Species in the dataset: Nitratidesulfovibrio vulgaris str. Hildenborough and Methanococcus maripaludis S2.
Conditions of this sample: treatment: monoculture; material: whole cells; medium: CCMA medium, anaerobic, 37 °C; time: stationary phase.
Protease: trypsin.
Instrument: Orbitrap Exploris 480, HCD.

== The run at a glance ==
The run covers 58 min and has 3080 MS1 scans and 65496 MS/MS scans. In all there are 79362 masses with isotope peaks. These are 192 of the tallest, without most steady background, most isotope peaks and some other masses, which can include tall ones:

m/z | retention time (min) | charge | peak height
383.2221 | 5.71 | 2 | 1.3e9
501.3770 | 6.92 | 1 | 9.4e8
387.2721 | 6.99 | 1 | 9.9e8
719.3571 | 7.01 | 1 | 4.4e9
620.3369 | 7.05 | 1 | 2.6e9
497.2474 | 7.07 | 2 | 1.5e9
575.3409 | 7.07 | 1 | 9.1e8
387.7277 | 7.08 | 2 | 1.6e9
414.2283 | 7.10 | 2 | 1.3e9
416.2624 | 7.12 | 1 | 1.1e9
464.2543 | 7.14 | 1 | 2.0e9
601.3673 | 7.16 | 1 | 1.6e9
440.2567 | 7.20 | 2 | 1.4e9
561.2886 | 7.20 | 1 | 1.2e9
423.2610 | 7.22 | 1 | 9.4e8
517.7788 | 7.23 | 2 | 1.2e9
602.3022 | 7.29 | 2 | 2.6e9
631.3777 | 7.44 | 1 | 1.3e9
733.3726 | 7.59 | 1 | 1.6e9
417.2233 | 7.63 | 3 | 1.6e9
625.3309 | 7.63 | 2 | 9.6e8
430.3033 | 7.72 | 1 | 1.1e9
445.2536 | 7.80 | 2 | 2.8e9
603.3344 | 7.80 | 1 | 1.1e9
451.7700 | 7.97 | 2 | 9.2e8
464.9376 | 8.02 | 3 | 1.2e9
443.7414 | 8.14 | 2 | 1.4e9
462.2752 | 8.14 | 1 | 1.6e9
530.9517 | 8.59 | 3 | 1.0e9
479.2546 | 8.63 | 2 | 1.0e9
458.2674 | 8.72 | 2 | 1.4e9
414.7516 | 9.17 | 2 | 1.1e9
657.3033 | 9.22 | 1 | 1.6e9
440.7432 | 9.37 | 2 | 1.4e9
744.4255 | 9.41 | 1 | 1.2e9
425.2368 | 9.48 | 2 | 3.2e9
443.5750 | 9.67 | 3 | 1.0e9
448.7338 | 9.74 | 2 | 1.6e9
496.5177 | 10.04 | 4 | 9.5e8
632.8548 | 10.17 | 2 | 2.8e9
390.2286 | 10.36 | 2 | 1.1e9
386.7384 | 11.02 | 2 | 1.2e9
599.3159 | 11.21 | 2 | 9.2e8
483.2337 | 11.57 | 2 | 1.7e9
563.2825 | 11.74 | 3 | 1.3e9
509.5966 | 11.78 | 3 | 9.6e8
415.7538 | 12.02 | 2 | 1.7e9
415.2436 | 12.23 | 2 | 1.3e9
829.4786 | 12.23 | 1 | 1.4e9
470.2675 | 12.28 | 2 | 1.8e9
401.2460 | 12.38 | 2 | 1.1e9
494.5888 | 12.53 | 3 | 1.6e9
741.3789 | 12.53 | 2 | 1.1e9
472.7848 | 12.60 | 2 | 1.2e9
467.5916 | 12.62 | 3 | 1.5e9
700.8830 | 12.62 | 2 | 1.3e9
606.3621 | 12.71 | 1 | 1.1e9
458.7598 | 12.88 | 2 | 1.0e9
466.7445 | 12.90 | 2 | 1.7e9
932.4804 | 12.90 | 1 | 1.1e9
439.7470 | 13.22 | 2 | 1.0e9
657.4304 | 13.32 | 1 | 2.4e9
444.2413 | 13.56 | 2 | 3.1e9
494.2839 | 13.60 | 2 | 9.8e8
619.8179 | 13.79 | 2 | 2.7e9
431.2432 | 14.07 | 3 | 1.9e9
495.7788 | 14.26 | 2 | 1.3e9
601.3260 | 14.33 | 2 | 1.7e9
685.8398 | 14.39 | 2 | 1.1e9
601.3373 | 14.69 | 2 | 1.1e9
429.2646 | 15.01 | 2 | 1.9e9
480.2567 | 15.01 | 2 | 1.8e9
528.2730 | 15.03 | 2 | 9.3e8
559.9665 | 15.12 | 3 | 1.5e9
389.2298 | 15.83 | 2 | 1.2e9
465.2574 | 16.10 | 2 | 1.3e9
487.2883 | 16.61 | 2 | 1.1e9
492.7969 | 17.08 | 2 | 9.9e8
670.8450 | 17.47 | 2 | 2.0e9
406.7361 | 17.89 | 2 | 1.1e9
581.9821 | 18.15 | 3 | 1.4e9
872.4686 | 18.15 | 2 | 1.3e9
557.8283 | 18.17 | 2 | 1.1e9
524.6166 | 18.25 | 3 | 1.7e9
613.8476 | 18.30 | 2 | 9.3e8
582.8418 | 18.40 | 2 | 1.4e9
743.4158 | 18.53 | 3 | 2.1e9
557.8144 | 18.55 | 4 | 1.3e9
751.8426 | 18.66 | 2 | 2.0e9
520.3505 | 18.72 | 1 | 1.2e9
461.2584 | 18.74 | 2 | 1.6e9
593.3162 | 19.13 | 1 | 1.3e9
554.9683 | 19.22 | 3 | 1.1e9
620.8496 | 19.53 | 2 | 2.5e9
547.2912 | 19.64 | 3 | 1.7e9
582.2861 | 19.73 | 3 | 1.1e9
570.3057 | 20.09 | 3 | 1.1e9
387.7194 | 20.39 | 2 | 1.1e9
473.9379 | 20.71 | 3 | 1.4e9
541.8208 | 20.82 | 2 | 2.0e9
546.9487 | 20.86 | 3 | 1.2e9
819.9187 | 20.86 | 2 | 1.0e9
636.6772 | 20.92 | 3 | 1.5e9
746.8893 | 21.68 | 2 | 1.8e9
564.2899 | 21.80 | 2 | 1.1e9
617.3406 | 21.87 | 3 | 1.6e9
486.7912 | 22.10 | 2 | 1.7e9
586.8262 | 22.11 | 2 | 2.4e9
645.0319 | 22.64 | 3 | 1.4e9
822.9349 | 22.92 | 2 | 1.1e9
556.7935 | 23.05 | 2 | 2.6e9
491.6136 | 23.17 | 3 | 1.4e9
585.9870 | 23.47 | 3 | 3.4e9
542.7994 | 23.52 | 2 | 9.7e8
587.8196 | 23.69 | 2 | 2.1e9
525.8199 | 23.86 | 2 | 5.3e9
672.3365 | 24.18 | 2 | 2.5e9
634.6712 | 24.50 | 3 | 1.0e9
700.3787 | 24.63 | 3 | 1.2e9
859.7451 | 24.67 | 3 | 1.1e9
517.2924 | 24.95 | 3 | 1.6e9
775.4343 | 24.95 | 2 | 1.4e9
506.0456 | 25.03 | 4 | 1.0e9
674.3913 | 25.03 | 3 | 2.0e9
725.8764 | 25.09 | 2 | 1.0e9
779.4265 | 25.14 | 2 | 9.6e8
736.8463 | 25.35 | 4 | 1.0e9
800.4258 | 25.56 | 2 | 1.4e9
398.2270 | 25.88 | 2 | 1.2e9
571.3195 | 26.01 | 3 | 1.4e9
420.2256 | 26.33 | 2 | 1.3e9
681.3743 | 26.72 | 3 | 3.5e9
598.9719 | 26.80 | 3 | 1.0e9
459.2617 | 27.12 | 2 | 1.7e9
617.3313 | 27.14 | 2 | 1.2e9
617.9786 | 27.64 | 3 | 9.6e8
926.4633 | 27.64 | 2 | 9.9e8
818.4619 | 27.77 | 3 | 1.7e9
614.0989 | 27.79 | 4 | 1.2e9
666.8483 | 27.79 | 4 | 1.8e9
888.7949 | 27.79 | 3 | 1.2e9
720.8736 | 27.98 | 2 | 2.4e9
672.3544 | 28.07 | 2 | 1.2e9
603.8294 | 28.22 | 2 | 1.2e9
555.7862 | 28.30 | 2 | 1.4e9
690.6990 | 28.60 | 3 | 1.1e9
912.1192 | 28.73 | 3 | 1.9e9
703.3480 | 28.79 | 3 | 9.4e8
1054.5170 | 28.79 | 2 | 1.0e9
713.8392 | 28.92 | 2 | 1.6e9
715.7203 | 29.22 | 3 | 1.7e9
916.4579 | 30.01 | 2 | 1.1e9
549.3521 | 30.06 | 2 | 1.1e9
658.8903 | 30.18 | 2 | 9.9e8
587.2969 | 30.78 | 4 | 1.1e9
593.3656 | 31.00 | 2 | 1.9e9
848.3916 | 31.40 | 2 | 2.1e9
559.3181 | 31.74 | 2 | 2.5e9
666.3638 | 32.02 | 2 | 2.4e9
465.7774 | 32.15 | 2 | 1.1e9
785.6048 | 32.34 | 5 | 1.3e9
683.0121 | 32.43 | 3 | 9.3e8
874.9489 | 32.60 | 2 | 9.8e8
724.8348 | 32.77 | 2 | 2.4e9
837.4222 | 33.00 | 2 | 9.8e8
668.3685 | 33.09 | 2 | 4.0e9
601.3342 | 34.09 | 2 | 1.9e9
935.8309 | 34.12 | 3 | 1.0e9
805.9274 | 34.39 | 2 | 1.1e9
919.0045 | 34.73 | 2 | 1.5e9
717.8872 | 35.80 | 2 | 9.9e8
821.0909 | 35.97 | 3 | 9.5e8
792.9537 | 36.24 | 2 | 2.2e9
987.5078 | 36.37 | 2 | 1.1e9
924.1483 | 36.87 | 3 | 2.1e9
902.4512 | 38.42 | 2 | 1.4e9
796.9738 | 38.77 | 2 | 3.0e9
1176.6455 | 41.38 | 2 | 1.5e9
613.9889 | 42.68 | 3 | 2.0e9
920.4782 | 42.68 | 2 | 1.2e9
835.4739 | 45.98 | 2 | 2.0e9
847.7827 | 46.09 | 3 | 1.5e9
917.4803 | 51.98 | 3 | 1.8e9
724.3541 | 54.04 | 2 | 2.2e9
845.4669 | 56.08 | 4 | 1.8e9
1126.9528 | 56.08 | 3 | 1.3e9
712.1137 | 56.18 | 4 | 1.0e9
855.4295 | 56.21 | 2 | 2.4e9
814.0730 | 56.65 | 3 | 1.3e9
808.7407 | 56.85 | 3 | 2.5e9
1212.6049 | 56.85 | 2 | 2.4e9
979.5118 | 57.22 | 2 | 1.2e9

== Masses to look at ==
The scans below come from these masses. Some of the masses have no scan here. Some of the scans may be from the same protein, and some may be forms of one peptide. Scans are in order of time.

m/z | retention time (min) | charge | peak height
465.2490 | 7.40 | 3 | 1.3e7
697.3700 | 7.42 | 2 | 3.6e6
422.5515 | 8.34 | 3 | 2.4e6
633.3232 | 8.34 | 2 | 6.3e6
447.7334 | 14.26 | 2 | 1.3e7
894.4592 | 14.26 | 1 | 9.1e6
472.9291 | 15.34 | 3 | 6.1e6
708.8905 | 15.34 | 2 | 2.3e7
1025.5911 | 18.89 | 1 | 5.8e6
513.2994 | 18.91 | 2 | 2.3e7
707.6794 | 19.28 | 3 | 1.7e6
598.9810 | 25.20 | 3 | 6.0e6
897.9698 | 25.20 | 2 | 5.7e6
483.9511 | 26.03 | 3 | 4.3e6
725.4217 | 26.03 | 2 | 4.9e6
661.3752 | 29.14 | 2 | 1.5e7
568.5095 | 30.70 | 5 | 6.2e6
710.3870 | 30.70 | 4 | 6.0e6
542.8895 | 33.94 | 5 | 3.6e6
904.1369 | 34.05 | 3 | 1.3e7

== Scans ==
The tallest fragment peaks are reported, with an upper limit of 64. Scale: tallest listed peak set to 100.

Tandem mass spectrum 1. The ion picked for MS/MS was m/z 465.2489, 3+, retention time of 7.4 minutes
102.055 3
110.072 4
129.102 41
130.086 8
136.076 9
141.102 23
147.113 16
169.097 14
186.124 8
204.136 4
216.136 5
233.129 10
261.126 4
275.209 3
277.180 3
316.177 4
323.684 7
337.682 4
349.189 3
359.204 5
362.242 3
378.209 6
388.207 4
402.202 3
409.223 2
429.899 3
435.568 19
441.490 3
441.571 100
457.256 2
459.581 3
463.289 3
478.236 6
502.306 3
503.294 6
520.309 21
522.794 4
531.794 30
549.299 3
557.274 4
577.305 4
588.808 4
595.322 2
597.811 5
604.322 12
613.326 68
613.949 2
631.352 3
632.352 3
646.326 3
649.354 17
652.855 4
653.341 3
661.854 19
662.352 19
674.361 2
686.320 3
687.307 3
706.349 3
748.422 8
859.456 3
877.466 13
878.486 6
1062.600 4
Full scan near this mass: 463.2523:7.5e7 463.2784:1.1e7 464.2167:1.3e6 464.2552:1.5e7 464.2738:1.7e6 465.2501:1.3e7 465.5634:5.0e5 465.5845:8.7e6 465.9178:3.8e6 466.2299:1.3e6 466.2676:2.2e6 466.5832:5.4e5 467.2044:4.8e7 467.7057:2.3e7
Peak annotations: 441.571 is y12+++ | 613.326 is y11++ | 129.102 is y1-H2O+ | 531.794 is y10++ | 141.102 is a2+ | 520.309 is y5+ | 662.352 is y12++ iso1 | 661.854 is y12++ | 649.354 is y6+ | 147.113 is y1+ | 169.097 is b2+ | 877.466 is y8+ | 604.322 is y11-H2O++ | 233.129 is internal-PY-CO | 136.076 is imm Y | 130.086 is y1-NH3+ | 748.422 is y7+ | 186.124 is internal-GK | 216.136 is internal-SK | 522.794 is y10-H2O++ | 261.126 is internal-PY | 652.855 is y12-H2O++ | 316.177 is y6-H2O++ | 349.189 is internal-YGK | 859.456 is y8-H2O+ | 362.242 is y3+ | 463.289 is y4+ | 653.341 is y12-NH3++ | 459.581 is p-NH3+++ | 275.209 is y2+ | 102.055 is imm E | 502.306 is y5-H2O+ | 646.326 is b6+ | 409.223 is y11+++
Suggested sequence: APYGKEVEGTSKK
Confidence: 99%

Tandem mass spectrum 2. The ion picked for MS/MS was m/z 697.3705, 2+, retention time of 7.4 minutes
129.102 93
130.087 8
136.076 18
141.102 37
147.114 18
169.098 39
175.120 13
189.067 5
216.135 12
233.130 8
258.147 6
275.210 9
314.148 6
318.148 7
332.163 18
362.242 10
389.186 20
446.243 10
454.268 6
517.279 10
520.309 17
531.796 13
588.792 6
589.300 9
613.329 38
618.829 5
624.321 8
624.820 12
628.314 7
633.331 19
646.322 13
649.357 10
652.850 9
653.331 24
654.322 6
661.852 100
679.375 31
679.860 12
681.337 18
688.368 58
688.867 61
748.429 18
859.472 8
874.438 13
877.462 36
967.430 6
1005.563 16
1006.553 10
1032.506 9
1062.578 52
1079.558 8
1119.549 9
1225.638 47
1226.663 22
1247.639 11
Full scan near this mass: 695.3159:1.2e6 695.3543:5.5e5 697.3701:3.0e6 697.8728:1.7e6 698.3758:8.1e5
Same neutral mass as scan 1, in a different charge state and at about the same time. The peaks in common include that scan's y3+, y5+, y6+, y7+, y8+, y10++, y11++ and y12++.
Peak annotations: 661.852 is y12++ | 129.102 is y1-H2O+ | 688.867 is p-NH3++ | 688.368 is p-H2O++ | 1062.578 is y10+ | 1225.638 is y11+ | 169.098 is b2+ | 613.329 is y11++ | 141.102 is a2+ | 877.462 is y8+ | 653.331 is y12-NH3++ | 389.186 is b4+ | 748.429 is y7+ | 147.114 is y1+ | 332.163 is b3+ | 136.076 is imm Y | 520.309 is y5+ | 1005.563 is y9+ | 531.796 is y10++ | 646.322 is b6+ | 874.438 is b8+ | 216.135 is internal-SK | 624.820 is b12++ iso1 | 1247.639 is b12+ | 446.243 is internal-PYGK | 362.242 is y3+ | 517.279 is b5+ | 649.357 is y6+ | 275.210 is y2+ | 652.850 is y12-H2O++ | 1032.506 is b10+ | 1119.549 is b11+ | 130.087 is y1-NH3+ | 624.321 is b12++ | 859.472 is y8-H2O+ | 318.148 is internal-PYG | 628.314 is b6-H2O+ | 258.147 is internal-KE | 314.148 is b3-H2O+
Suggested sequence: APYGKEVEGTSKK
Confidence: 99%

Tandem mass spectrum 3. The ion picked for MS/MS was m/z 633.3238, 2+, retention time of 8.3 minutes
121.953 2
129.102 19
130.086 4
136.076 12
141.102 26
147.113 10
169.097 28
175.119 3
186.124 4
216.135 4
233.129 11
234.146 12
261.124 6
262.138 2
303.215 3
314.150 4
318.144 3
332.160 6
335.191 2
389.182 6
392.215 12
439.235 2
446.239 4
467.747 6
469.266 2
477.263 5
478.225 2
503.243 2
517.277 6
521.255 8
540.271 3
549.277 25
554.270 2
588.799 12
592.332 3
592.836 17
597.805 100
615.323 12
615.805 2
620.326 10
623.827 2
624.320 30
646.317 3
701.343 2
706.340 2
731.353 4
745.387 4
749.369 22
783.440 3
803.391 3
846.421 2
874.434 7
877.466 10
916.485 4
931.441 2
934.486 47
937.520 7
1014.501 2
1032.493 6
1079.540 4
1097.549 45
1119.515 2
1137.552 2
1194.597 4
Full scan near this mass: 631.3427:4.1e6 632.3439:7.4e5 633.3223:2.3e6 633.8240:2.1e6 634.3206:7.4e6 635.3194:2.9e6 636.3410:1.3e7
Relative to scan 1, the neutral mass is about 128.09 Da lighter. Recurring here: that scan's b2+, b6+ and y1+. Shifted by that mass: that scan's y3+ to 234.146 (y2+ here), y4+ to 335.191 (y3+ here), y5+ to 392.215 (y4+ here), y6+ to 521.255 (y5+ here), y7+ to 620.326 (y6+ here).
Peak annotations: 597.805 is y11++ | 934.486 is y9+ | 1097.549 is y10+ | 624.320 is p-H2O++ | 169.097 is b2+ | 141.102 is a2+ | 549.277 is y10++ | 749.369 is y7+ | 129.102 is y1-H2O+ | 392.215 is y4+ | 234.146 is y2+ | 588.799 is y11-H2O++ | 136.076 is imm Y | 233.129 is internal-PY-CO | 877.466 is y8+ | 147.113 is y1+ | 620.326 is y6+ | 521.255 is y5+ | 874.434 is b8+ | 389.182 is b4+ | 1032.493 is b10+ | 467.747 is y9++ | 517.277 is b5+ | 332.160 is b3+ | 261.124 is internal-PY | 745.387 is b7+ | 916.485 is y9-H2O+ | 1079.540 is y10-H2O+ | 314.150 is b3-H2O+ | 731.353 is y7-H2O+ | 186.124 is internal-GK | 130.086 is y1-NH3+ | 446.239 is internal-PYGK | 1194.597 is y11+ | 216.135 is y2-H2O+ | 318.144 is internal-PYG | 646.317 is b6+ | 540.271 is y10-H2O++ | 439.235 is y8++ | 335.191 is y3+ | 1014.501 is b10-H2O+ | 503.243 is y5-H2O+ | 931.441 is b9+
Suggested sequence: APYGKEVEGTSK
Confidence: 99%

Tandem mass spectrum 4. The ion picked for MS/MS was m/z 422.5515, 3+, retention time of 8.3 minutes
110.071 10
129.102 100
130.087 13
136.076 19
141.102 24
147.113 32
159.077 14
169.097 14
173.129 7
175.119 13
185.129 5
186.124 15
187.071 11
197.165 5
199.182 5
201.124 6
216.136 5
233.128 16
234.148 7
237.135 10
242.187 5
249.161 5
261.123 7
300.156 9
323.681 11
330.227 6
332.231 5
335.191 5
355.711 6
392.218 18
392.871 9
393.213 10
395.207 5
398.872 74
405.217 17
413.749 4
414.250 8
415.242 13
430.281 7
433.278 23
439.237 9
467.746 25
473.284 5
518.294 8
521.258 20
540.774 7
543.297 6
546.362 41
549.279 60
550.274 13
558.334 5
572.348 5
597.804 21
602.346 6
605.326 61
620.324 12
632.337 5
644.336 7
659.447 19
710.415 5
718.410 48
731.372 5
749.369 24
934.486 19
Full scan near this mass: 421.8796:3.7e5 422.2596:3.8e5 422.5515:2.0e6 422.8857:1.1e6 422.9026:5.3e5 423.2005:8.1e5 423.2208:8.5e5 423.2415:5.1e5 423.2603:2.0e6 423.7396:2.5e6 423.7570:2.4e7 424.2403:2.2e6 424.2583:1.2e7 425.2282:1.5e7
Same neutral mass as scan 3, at another charge and at about the same time. Recurring here: that scan's y5+, y6+, y7+, y8++, y9+, y9++, y10++ and y11++.
Peak annotations: 129.102 is y1-H2O+ | 398.872 is y11+++ | 549.279 is y10++ | 147.113 is y1+ | 467.746 is y9++ | 141.102 is a2+ | 749.369 is y7+ | 597.804 is y11++ | 521.258 is y5+ | 136.076 is imm Y | 934.486 is y9+ | 392.218 is y4+ | 169.097 is b2+ | 130.087 is y1-NH3+ | 620.324 is y6+ | 439.237 is y8++ | 234.148 is y2+ | 216.136 is y2-H2O+ | 335.191 is y3+
Suggested sequence: APYGKEVEGTSK
Confidence: 99%

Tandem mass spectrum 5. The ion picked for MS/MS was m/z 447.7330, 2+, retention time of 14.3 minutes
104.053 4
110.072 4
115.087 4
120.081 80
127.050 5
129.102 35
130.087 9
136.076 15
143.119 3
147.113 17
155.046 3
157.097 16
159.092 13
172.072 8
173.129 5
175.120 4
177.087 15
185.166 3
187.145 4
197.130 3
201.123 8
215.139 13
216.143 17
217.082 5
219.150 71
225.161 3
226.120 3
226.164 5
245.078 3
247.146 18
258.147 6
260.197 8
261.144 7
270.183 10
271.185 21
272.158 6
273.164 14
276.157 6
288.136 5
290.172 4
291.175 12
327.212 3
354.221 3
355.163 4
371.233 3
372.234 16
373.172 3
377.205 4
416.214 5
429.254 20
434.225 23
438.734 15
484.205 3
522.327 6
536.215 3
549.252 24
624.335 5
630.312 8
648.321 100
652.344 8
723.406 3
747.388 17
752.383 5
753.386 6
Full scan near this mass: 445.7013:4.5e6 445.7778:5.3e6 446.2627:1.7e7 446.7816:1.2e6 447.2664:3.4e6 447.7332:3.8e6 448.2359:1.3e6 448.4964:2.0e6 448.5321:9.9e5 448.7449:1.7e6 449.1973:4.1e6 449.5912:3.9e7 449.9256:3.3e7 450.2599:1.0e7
Peak annotations: 648.321 is y6+ | 120.081 is imm F | 219.150 is a2+ | 129.102 is y1-H2O+ | 549.252 is y5+ | 434.225 is y4+ | 247.146 is b2+ | 147.113 is y1+ | 747.388 is y7+ | 438.734 is p-H2O++ | 130.087 is y1-NH3+ | 630.312 is y6-H2O+ | 276.157 is y2+ | 258.147 is y2-H2O+ | 416.214 is y4-H2O+ | 377.205 is y3+ | 373.172 is internal-VDGT
Suggested sequence: FVVDGTEK
Confidence: 99%

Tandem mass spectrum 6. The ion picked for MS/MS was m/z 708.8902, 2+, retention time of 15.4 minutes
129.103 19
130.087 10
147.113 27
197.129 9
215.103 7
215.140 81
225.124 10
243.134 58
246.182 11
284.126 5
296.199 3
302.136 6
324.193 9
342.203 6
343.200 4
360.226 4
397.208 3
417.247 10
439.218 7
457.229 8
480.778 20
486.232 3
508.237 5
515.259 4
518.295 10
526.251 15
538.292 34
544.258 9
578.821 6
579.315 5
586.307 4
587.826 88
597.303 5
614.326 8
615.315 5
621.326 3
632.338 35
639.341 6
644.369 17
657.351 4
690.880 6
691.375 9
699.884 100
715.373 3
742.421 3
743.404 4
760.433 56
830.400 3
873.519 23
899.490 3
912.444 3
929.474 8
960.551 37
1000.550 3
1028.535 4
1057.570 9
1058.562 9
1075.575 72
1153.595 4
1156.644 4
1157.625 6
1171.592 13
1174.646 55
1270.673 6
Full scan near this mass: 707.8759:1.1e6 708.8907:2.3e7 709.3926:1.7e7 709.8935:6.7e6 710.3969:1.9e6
Peak annotations: 699.884 is p-H2O++ | 587.826 is y11++ | 215.140 is a2+ | 1075.575 is y10+ | 243.134 is b2+ | 760.433 is y7+ | 1174.646 is y11+ | 960.551 is y9+ | 632.338 is y6+ | 538.292 is y10++ | 147.113 is y1+ | 873.519 is y8+ | 480.778 is y9++ | 129.103 is y1-H2O+ | 644.369 is y12++ | 526.251 is b5-H2O+ | 1171.592 is b11+ | 246.182 is y2+ | 417.247 is y4+ | 130.087 is y1-NH3+ | 518.295 is y5+ | 225.124 is b2-H2O+ | 544.258 is b5+ | 324.193 is b3-H2O+ | 457.229 is b4+ | 614.326 is y6-H2O+ | 439.218 is b4-H2O+ | 215.103 is internal-VD | 302.136 is internal-VDS | 578.821 is y11-H2O++ | 342.203 is b3+ | 1270.673 is b12+ | 639.341 is b6-H2O+ | 1157.625 is y11-NH3+ | 579.315 is y11-NH3++ | 615.315 is y6-NH3+ | 284.126 is internal-VDS-H2O | 743.404 is y7-NH3+ | 1153.595 is b11-H2O+ | 586.307 is b11++ | 360.226 is y3+ | 1156.644 is y11-H2O+ | 343.200 is y3-NH3+ | 657.351 is b6+ | 899.490 is b8+ | 742.421 is y7-H2O+
Suggested sequence: EIVDSIKNTGNVK
Confidence: 99%

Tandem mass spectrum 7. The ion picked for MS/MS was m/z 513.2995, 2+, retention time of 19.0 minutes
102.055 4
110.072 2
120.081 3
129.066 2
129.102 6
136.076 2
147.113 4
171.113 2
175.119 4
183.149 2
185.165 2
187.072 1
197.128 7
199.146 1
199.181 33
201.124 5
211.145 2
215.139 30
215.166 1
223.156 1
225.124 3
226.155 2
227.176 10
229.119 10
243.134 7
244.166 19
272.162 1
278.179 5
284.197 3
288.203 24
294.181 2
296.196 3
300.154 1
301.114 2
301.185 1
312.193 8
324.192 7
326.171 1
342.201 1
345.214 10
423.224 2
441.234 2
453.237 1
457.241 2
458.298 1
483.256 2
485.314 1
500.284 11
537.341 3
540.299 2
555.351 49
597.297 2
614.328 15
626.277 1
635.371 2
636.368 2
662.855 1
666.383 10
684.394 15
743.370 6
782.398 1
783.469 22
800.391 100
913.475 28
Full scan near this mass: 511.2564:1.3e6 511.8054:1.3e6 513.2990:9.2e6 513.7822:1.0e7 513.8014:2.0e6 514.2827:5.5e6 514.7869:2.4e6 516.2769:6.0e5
Peak annotations: 555.351 is y5+ | 215.139 is a2+ | 783.469 is y7+ | 244.166 is y2+ | 684.394 is y6+ | 345.214 is y3+ | 666.383 is y6-H2O+ | 312.193 is internal-PIT | 243.134 is b2+ | 324.192 is b3-H2O+ | 129.102 is y1-H2O+ | 278.179 is y5++ | 102.055 is a1+ | 147.113 is y1+ | 225.124 is b2-H2O+ | 537.341 is y5-H2O+ | 226.155 is y2-H2O+ | 294.181 is internal-PIT-H2O | 441.234 is internal-EPIT | 326.171 is internal-VEP | 458.298 is y4+ | 342.201 is b3+ | 453.237 is b4-H2O+
Suggested sequence: EIVEPITPK
Confidence: 99%
Further peaks fit a co-eluting peptide: ILGENPDLR, 2+, precursor 513.78. Ions: 175.119 is y1+ | 227.176 is b2+ | 284.197 is b3+ | 288.203 is y2+ | 500.284 is y4+ | 614.328 is y5+ | 743.370 is y6+ | 800.391 is y7+ | 913.475 is y8+

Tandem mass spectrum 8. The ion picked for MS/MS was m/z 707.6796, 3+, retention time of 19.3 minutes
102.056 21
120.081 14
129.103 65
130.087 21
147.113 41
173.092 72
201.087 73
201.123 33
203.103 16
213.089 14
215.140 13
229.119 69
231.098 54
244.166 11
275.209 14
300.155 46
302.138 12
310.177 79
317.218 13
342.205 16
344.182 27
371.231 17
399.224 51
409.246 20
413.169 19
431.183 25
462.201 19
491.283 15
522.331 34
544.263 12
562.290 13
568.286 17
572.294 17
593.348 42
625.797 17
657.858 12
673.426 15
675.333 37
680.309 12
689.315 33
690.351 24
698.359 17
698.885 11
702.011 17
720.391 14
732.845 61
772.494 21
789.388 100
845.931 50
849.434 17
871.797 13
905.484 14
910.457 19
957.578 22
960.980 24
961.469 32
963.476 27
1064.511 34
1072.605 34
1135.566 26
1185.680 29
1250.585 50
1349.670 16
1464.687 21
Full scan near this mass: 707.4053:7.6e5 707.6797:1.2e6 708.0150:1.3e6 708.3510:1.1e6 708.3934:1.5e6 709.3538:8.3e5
Peak annotations: 789.388 is y14++ | 310.177 is y5++ | 201.087 is b2+ | 173.092 is a2+ | 229.119 is internal-ID | 129.103 is y1-H2O+ | 732.845 is y13++ | 231.098 is internal-ET | 1250.585 is y11+ | 845.931 is y15++ | 147.113 is y1+ | 675.333 is y12++ | 201.123 is internal-ID-CO | 344.182 is internal-TEI | 963.476 is y8+ | 1135.566 is y10+ | 431.183 is b4+ | 960.980 is y17++ | 130.087 is y1-NH3+ | 1464.687 is y13+ | 102.056 is imm E | 910.457 is y16++ | 413.169 is b4-H2O+ | 849.434 is y7+ | 702.011 is p-NH3+++ | 625.797 is y11++ | 568.286 is y10++ | 342.205 is internal-IID | 203.103 is internal-ET-CO | 1349.670 is y12+ | 491.283 is y4+ | 213.089 is internal-ET-H2O | 720.391 is y6+ | 275.209 is y2+ | 302.138 is b3+ | 544.263 is b5+
Suggested sequence: AETEIIDVDATNETQSEKK
Confidence: 99%

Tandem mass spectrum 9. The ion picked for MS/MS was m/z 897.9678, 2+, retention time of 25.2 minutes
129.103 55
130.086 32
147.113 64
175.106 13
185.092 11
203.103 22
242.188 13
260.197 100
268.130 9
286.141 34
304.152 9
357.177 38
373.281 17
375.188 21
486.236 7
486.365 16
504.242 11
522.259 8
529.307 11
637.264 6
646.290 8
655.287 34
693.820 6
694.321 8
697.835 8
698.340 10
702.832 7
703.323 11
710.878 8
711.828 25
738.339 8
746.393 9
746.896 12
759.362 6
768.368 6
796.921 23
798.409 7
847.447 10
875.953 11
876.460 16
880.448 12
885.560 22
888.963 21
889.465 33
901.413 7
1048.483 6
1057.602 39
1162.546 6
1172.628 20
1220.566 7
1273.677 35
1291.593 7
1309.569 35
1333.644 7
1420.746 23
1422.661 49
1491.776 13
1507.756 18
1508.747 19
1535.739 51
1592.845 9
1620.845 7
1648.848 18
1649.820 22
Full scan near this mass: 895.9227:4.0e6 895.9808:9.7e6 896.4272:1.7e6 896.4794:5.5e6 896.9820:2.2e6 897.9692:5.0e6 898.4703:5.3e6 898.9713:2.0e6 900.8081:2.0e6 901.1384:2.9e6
Peak annotations: 260.197 is y2+ | 147.113 is y1+ | 129.103 is y1-H2O+ | 1535.739 is b15+ | 1422.661 is b14+ | 1057.602 is y10+ | 357.177 is b4-H2O+ | 1273.677 is y12+ | 1309.569 is b13+ | 655.287 is b13++ | 286.141 is b3-H2O+ | 889.465 is p-NH3++ | 130.086 is y1-NH3+ | 711.828 is b14++ | 1420.746 is y13+ | 796.921 is y15++ | 885.560 is y8+ | 203.103 is b2+ | 375.188 is b4+ | 888.963 is p-H2O++ | 1172.628 is y11+ | 373.281 is y3+ | 486.365 is y4+ | 1491.776 is y14+ | 175.106 is a2+ | 242.188 is y2-H2O+ | 746.896 is y14++ iso1 | 504.242 is b5-H2O+ | 529.307 is y10++ | 703.323 is b14-NH3++ | 185.092 is b2-H2O+ | 847.447 is y16++ | 304.152 is b3+ | 746.393 is y14++ | 1592.845 is y15+ | 738.339 is b7+ | 710.878 is y13++ | 646.290 is b13-H2O++ | 522.259 is b5+ | 702.832 is b14-H2O++ | 768.368 is b15++ | 1048.483 is b10-H2O+ | 759.362 is b15-H2O++
Suggested sequence: TTTAFTDGDRGGELILK
Confidence: 99%

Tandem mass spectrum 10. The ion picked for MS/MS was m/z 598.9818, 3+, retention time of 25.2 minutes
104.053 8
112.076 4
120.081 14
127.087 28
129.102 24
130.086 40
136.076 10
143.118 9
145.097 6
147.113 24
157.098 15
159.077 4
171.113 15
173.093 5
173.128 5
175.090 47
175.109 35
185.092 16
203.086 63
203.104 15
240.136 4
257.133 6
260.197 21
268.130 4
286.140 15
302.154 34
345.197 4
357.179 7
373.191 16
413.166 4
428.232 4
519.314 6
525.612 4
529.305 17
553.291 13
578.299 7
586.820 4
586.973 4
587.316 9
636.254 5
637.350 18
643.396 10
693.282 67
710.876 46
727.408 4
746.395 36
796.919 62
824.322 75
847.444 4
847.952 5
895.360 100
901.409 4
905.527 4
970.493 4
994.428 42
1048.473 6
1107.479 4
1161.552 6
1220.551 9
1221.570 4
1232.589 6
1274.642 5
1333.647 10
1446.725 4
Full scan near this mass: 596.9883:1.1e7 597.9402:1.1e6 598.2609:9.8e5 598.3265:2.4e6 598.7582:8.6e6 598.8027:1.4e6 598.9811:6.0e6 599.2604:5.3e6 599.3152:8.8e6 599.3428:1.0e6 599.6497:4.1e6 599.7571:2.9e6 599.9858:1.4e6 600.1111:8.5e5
Same neutral mass as scan 9, in a different charge state and at about the same time. Recurring here: scan 9's b2+, y1+, y2+, y10++, y13++, y14++, y15++ and y16++.
Peak annotations: 796.919 is y15++ | 710.876 is y13++ | 130.086 is y1-NH3+ | 746.395 is y14++ | 175.109 is a2+ | 129.102 is y1-H2O+ | 147.113 is y1+ | 260.197 is y2+ | 529.305 is y10++ | 185.092 is b2-H2O+ | 203.104 is b2+ | 286.140 is b3-H2O+ | 120.081 is imm F | 357.179 is b4-H2O+ | 1048.473 is b10-H2O+ | 847.952 is y16++ iso1 | 586.820 is y11++ | 847.444 is y16++
Suggested sequence: TTTAFTDGDRGGELILK
Confidence: 99%

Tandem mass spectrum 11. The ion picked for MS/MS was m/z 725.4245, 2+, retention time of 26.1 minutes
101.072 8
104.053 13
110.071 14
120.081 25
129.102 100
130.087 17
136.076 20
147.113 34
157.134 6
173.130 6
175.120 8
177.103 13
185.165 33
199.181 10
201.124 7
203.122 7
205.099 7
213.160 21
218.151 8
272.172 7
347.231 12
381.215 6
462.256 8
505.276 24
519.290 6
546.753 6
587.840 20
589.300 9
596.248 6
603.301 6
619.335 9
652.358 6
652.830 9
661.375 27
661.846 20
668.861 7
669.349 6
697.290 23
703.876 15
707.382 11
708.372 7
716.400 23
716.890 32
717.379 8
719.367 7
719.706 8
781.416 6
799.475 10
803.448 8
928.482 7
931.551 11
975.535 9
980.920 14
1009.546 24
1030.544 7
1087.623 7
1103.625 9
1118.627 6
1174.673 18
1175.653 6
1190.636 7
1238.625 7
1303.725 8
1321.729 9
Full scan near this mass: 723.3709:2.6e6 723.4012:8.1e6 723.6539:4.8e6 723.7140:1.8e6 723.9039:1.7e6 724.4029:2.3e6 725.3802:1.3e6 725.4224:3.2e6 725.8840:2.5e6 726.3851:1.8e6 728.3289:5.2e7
Peak annotations: 129.102 is y1-H2O+ | 147.113 is y1+ | 661.375 is y12++ | 120.081 is imm F | 716.400 is p-H2O++ | 587.840 is y11++ | 1174.673 is y11+ | 130.087 is y1-NH3+ | 347.231 is y3+ | 931.551 is y8+ | 1103.625 is b10+ | 1321.729 is y12+ | 1303.725 is b12+ | 803.448 is y7+ | 462.256 is y4+ | 1190.636 is b11+ | 1087.623 is y10+ | 652.358 is b12++ | 519.290 is b5+
Suggested sequence: KFSGVKEIVDSIK
Confidence: 99%

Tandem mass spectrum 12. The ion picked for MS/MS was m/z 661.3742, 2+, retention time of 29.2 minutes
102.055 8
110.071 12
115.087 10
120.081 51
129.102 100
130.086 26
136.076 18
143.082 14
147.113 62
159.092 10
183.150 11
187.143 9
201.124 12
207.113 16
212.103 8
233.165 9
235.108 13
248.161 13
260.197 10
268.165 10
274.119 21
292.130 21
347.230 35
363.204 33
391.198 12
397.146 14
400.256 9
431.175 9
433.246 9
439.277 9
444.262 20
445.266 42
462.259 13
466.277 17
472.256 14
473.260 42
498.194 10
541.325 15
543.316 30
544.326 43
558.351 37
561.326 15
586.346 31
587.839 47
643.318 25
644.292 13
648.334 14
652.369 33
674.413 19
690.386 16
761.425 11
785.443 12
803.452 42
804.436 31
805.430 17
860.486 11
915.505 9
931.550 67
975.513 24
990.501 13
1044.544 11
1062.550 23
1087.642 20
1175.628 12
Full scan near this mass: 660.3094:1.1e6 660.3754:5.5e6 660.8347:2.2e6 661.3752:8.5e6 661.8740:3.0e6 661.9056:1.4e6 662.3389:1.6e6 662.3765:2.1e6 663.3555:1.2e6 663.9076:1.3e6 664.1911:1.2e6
Relative to scan 11, the neutral mass is about 128.10 Da lighter. The peaks in common include scan 11's y1+, y3+, y4+, y7+, y8+, y10+ and y11++. Moved by the same mass: scan 11's b5+ to 391.198 (b4+ here), b10+ to 975.513 (b9+ here), b11+ to 1062.550 (b10+ here), b12+ to 1175.628 (b11+ here).
Peak annotations: 129.102 is y1-H2O+ | 931.550 is y8+ | 147.113 is y1+ | 120.081 is imm F | 587.839 is y11++ | 544.326 is y10++ | 803.452 is y7+ | 347.230 is y3+ | 652.369 is p-H2O++ | 363.204 is a4+ | 543.316 is y5-H2O+ | 130.086 is y1-NH3+ | 975.513 is b9+ | 1062.550 is b10+ | 274.119 is b3-H2O+ | 292.130 is b3+ | 1087.642 is y10+ | 674.413 is y6+ | 466.277 is y8++ | 207.113 is a2+ | 561.326 is y5+ | 648.334 is b6+ | 235.108 is b2+ | 462.259 is y4+ | 1175.628 is b11+ | 391.198 is b4+ | 785.443 is y7-H2O+ | 201.124 is internal-SI | 860.486 is b8+ | 761.425 is b7+ | 1044.544 is b10-H2O+ | 260.197 is y2+ | 102.055 is imm E
Suggested sequence: FSGVKEIVDSIK
Confidence: 99%

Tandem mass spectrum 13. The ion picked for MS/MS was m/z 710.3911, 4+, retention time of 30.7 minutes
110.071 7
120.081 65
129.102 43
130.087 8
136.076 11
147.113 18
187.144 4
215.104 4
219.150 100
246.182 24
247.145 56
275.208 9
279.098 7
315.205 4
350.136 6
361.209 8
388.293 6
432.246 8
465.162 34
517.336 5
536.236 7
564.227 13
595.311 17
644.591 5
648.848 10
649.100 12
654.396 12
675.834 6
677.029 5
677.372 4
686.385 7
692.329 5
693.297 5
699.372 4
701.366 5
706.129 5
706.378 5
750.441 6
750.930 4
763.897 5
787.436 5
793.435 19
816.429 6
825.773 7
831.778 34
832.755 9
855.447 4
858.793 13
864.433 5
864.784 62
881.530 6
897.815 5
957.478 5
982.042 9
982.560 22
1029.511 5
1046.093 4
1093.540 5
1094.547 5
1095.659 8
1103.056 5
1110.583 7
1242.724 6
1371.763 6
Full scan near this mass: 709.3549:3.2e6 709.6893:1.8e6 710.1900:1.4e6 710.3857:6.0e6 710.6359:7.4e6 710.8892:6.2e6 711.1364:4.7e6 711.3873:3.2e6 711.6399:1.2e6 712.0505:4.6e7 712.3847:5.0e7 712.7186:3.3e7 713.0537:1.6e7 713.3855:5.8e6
Peak annotations: 219.150 is a2+ | 120.081 is imm F | 864.784 is y22+++ | 247.145 is b2+ | 129.102 is y1-H2O+ | 831.778 is y21+++ | 982.560 is y8+ | 793.435 is y20+++ | 147.113 is y1+ | 649.100 is y22++++ iso1 | 654.396 is y5+ | 648.848 is y22++++ | 982.042 is y16++ | 275.208 is y2+ | 130.087 is y1-NH3+ | 1095.659 is y9+ | 1110.583 is y18++ | 110.071 is imm H | 686.385 is y11++ | 1242.724 is y10+ | 881.530 is y7+ | 750.441 is y12++ | 388.293 is y3+ | 1371.763 is y11+ | 517.336 is y4+ | 897.815 is y23+++ | 706.129 is p-NH3++++ | 706.378 is p-NH3++++ iso1 | 677.372 is y11-H2O++ | 1046.093 is y17++ | 215.104 is internal-VD | 855.447 is b22+++
Suggested sequence: FVVDGTEKTNTFKEFLTNIHEIKK
Confidence: 90%

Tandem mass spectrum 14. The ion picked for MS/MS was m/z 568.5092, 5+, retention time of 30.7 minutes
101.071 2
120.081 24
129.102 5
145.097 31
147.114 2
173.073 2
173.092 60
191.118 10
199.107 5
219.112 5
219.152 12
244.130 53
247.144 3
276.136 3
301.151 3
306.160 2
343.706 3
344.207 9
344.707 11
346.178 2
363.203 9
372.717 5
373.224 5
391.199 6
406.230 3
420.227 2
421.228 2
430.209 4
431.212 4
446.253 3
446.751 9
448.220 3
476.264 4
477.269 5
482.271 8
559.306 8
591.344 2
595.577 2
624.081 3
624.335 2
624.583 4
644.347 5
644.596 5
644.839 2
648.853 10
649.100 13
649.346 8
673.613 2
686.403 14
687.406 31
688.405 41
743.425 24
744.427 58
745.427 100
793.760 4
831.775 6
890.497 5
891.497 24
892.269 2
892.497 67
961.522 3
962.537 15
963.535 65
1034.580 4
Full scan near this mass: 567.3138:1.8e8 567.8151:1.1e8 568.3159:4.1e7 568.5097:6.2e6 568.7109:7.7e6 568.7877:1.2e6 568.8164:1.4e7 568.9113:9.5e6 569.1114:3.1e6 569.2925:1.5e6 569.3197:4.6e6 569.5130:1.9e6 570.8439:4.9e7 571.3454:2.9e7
Same neutral mass as scan 13, at another charge and at about the same time. Recurring here: that scan's b2+, y1+ and y21+++.
Peak annotations: 120.081 is imm F | 219.152 is a2+ | 831.775 is y21+++ | 129.102 is y1-H2O+ | 430.209 is b8-NH3++ | 247.144 is b2+ | 147.114 is y1+
Suggested sequence: FVVDGTEKTNTFKEFLTNIHEIKK
Confidence: 60%
Further peaks fit a co-eluting peptide: TAAFGPIAVMR, 2+, precursor 567.31. Ions: 173.092 is b2+ | 244.130 is b3+ | 306.160 is y2+ | 391.199 is b4+ | 448.220 is b5+ | 476.264 is y4+ | 686.403 is y6+ | 743.425 is y7+ | 890.497 is y8+

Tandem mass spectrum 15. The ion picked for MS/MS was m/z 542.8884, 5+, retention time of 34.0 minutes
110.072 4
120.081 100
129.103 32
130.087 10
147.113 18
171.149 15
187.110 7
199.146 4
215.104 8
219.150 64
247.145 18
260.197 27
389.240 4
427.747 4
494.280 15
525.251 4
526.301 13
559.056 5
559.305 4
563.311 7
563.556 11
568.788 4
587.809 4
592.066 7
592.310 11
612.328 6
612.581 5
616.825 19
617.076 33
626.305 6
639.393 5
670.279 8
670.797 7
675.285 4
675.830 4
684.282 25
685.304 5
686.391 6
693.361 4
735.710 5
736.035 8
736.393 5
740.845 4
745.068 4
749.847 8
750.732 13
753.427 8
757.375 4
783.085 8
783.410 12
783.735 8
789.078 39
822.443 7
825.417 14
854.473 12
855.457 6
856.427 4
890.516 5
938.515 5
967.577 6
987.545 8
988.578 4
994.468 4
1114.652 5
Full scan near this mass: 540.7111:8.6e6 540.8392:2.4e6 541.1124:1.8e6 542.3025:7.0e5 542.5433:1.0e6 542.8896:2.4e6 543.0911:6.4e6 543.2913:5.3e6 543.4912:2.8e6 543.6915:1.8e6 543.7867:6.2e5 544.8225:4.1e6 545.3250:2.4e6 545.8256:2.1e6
Against scan 13, the neutral mass is about 128.13 Da lighter. Recurring here: scan 13's b2+ and y1+. Shifted by that mass, divided by the ion's charge: that scan's y12++ to 686.391 (y11++ here), y20+++ to 750.732 (y19+++ here), y21+++ to 789.078 (y20+++ here).
Peak annotations: 120.081 is imm F | 219.150 is a2+ | 789.078 is y20+++ | 129.103 is y1-H2O+ | 260.197 is y2+ | 247.145 is b2+ | 147.113 is y1+ | 171.149 is internal-VV-CO | 526.301 is y4+ | 750.732 is y19+++ | 854.473 is y7+ | 130.087 is y1-NH3+ | 215.104 is internal-VD | 753.427 is y6+ | 187.110 is internal-VD-CO | 686.391 is y11++ | 612.328 is y15+++ | 639.393 is y5+ | 736.393 is y6-NH3+ | 389.240 is y3+ | 110.072 is imm H | 427.747 is y7++ | 199.146 is internal-VV
Suggested sequence: FVVDGTEKTNTFKEFLTNIHEIK
Confidence: 99%

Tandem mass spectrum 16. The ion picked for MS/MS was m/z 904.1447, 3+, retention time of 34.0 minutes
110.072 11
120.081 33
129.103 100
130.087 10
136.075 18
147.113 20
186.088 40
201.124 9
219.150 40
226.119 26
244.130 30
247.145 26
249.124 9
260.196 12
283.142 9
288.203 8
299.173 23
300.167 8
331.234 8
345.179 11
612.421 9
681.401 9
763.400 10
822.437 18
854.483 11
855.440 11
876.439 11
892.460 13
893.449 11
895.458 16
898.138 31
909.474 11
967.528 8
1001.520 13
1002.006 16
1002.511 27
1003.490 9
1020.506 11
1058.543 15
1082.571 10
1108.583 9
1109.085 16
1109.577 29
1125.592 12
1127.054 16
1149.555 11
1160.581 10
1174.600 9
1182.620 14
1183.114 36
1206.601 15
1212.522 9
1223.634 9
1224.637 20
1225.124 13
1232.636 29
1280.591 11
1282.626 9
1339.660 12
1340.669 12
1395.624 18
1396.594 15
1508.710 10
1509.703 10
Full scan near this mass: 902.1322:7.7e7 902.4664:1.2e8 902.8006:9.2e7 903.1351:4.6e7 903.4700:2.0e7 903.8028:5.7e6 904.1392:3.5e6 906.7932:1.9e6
The same neutral mass as scan 15, at another charge and at about the same time. The peaks in common include scan 15's b2+, y1+, y2+ and y7+.
Peak annotations: 129.103 is y1-H2O+ | 219.150 is a2+ | 1183.114 is y20++ | 120.081 is imm F | 898.138 is p-H2O+++ | 1232.636 is y21++ | 247.145 is b2+ | 147.113 is y1+ | 1340.669 is b12+ iso1 | 260.196 is y2+ | 1339.660 is b12+ | 1125.592 is y19++ | 854.483 is y7+ | 876.439 is b8+ | 110.072 is imm H | 909.474 is y15-NH3++ | 130.087 is y1-NH3+ | 1223.634 is y21-H2O++ | 1174.600 is y20-NH3++
Suggested sequence: FVVDGTEKTNTFKEFLTNIHEIK
Confidence: 90%
Further peaks fit a co-eluting peptide: GQILDMEQEGDMSIIK, 2+, precursor 903.94. Ions: 186.088 is b2+ | 299.173 is b3+ | 763.400 is y7+ | 1020.506 is y9+ | 1149.555 is y10+ | 1280.591 is y11+ | 1395.624 is y12+

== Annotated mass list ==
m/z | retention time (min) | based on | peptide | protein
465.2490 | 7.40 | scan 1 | APYGKEVEGTSKK | dnaG
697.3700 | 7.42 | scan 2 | APYGKEVEGTSKK | dnaG
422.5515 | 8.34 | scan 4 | APYGKEVEGTSK | dnaG
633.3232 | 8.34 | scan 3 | APYGKEVEGTSK | dnaG
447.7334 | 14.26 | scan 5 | FVVDGTEK | dnaG
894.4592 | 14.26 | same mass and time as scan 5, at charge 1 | FVVDGTEK | dnaG
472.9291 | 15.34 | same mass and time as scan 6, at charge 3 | EIVDSIKNTGNVK | dnaG
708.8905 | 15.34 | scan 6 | EIVDSIKNTGNVK | dnaG
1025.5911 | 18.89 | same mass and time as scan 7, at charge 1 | EIVEPITPK | dnaG
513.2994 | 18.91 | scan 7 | EIVEPITPK | dnaG
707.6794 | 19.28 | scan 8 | AETEIIDVDATNETQSEKK | dnaG
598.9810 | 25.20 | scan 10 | TTTAFTDGDRGGELILK | dnaG
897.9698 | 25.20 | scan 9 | TTTAFTDGDRGGELILK | dnaG
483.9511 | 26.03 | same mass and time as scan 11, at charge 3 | KFSGVKEIVDSIK | dnaG
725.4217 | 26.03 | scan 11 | KFSGVKEIVDSIK | dnaG
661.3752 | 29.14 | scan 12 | FSGVKEIVDSIK | dnaG
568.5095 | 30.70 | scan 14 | FVVDGTEKTNTFKEFLTNIHEIKK (uncertain) | dnaG, if the peptide is right
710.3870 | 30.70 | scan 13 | FVVDGTEKTNTFKEFLTNIHEIKK | dnaG
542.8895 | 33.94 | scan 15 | FVVDGTEKTNTFKEFLTNIHEIK | dnaG
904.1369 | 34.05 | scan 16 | FVVDGTEKTNTFKEFLTNIHEIK | dnaG

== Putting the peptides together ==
- Scans 1, 2, 3, 4, 5, 6, 7, 8, 9, 10, 11, 12, 13, 15 and 16: 11 peptides of DNA primase DnaG (dnaG, Q6LXR3). These scans cover residues 211-227, 241-253, 286-294 and 327-387 of its 436 residues. Scan 14 may belong here too.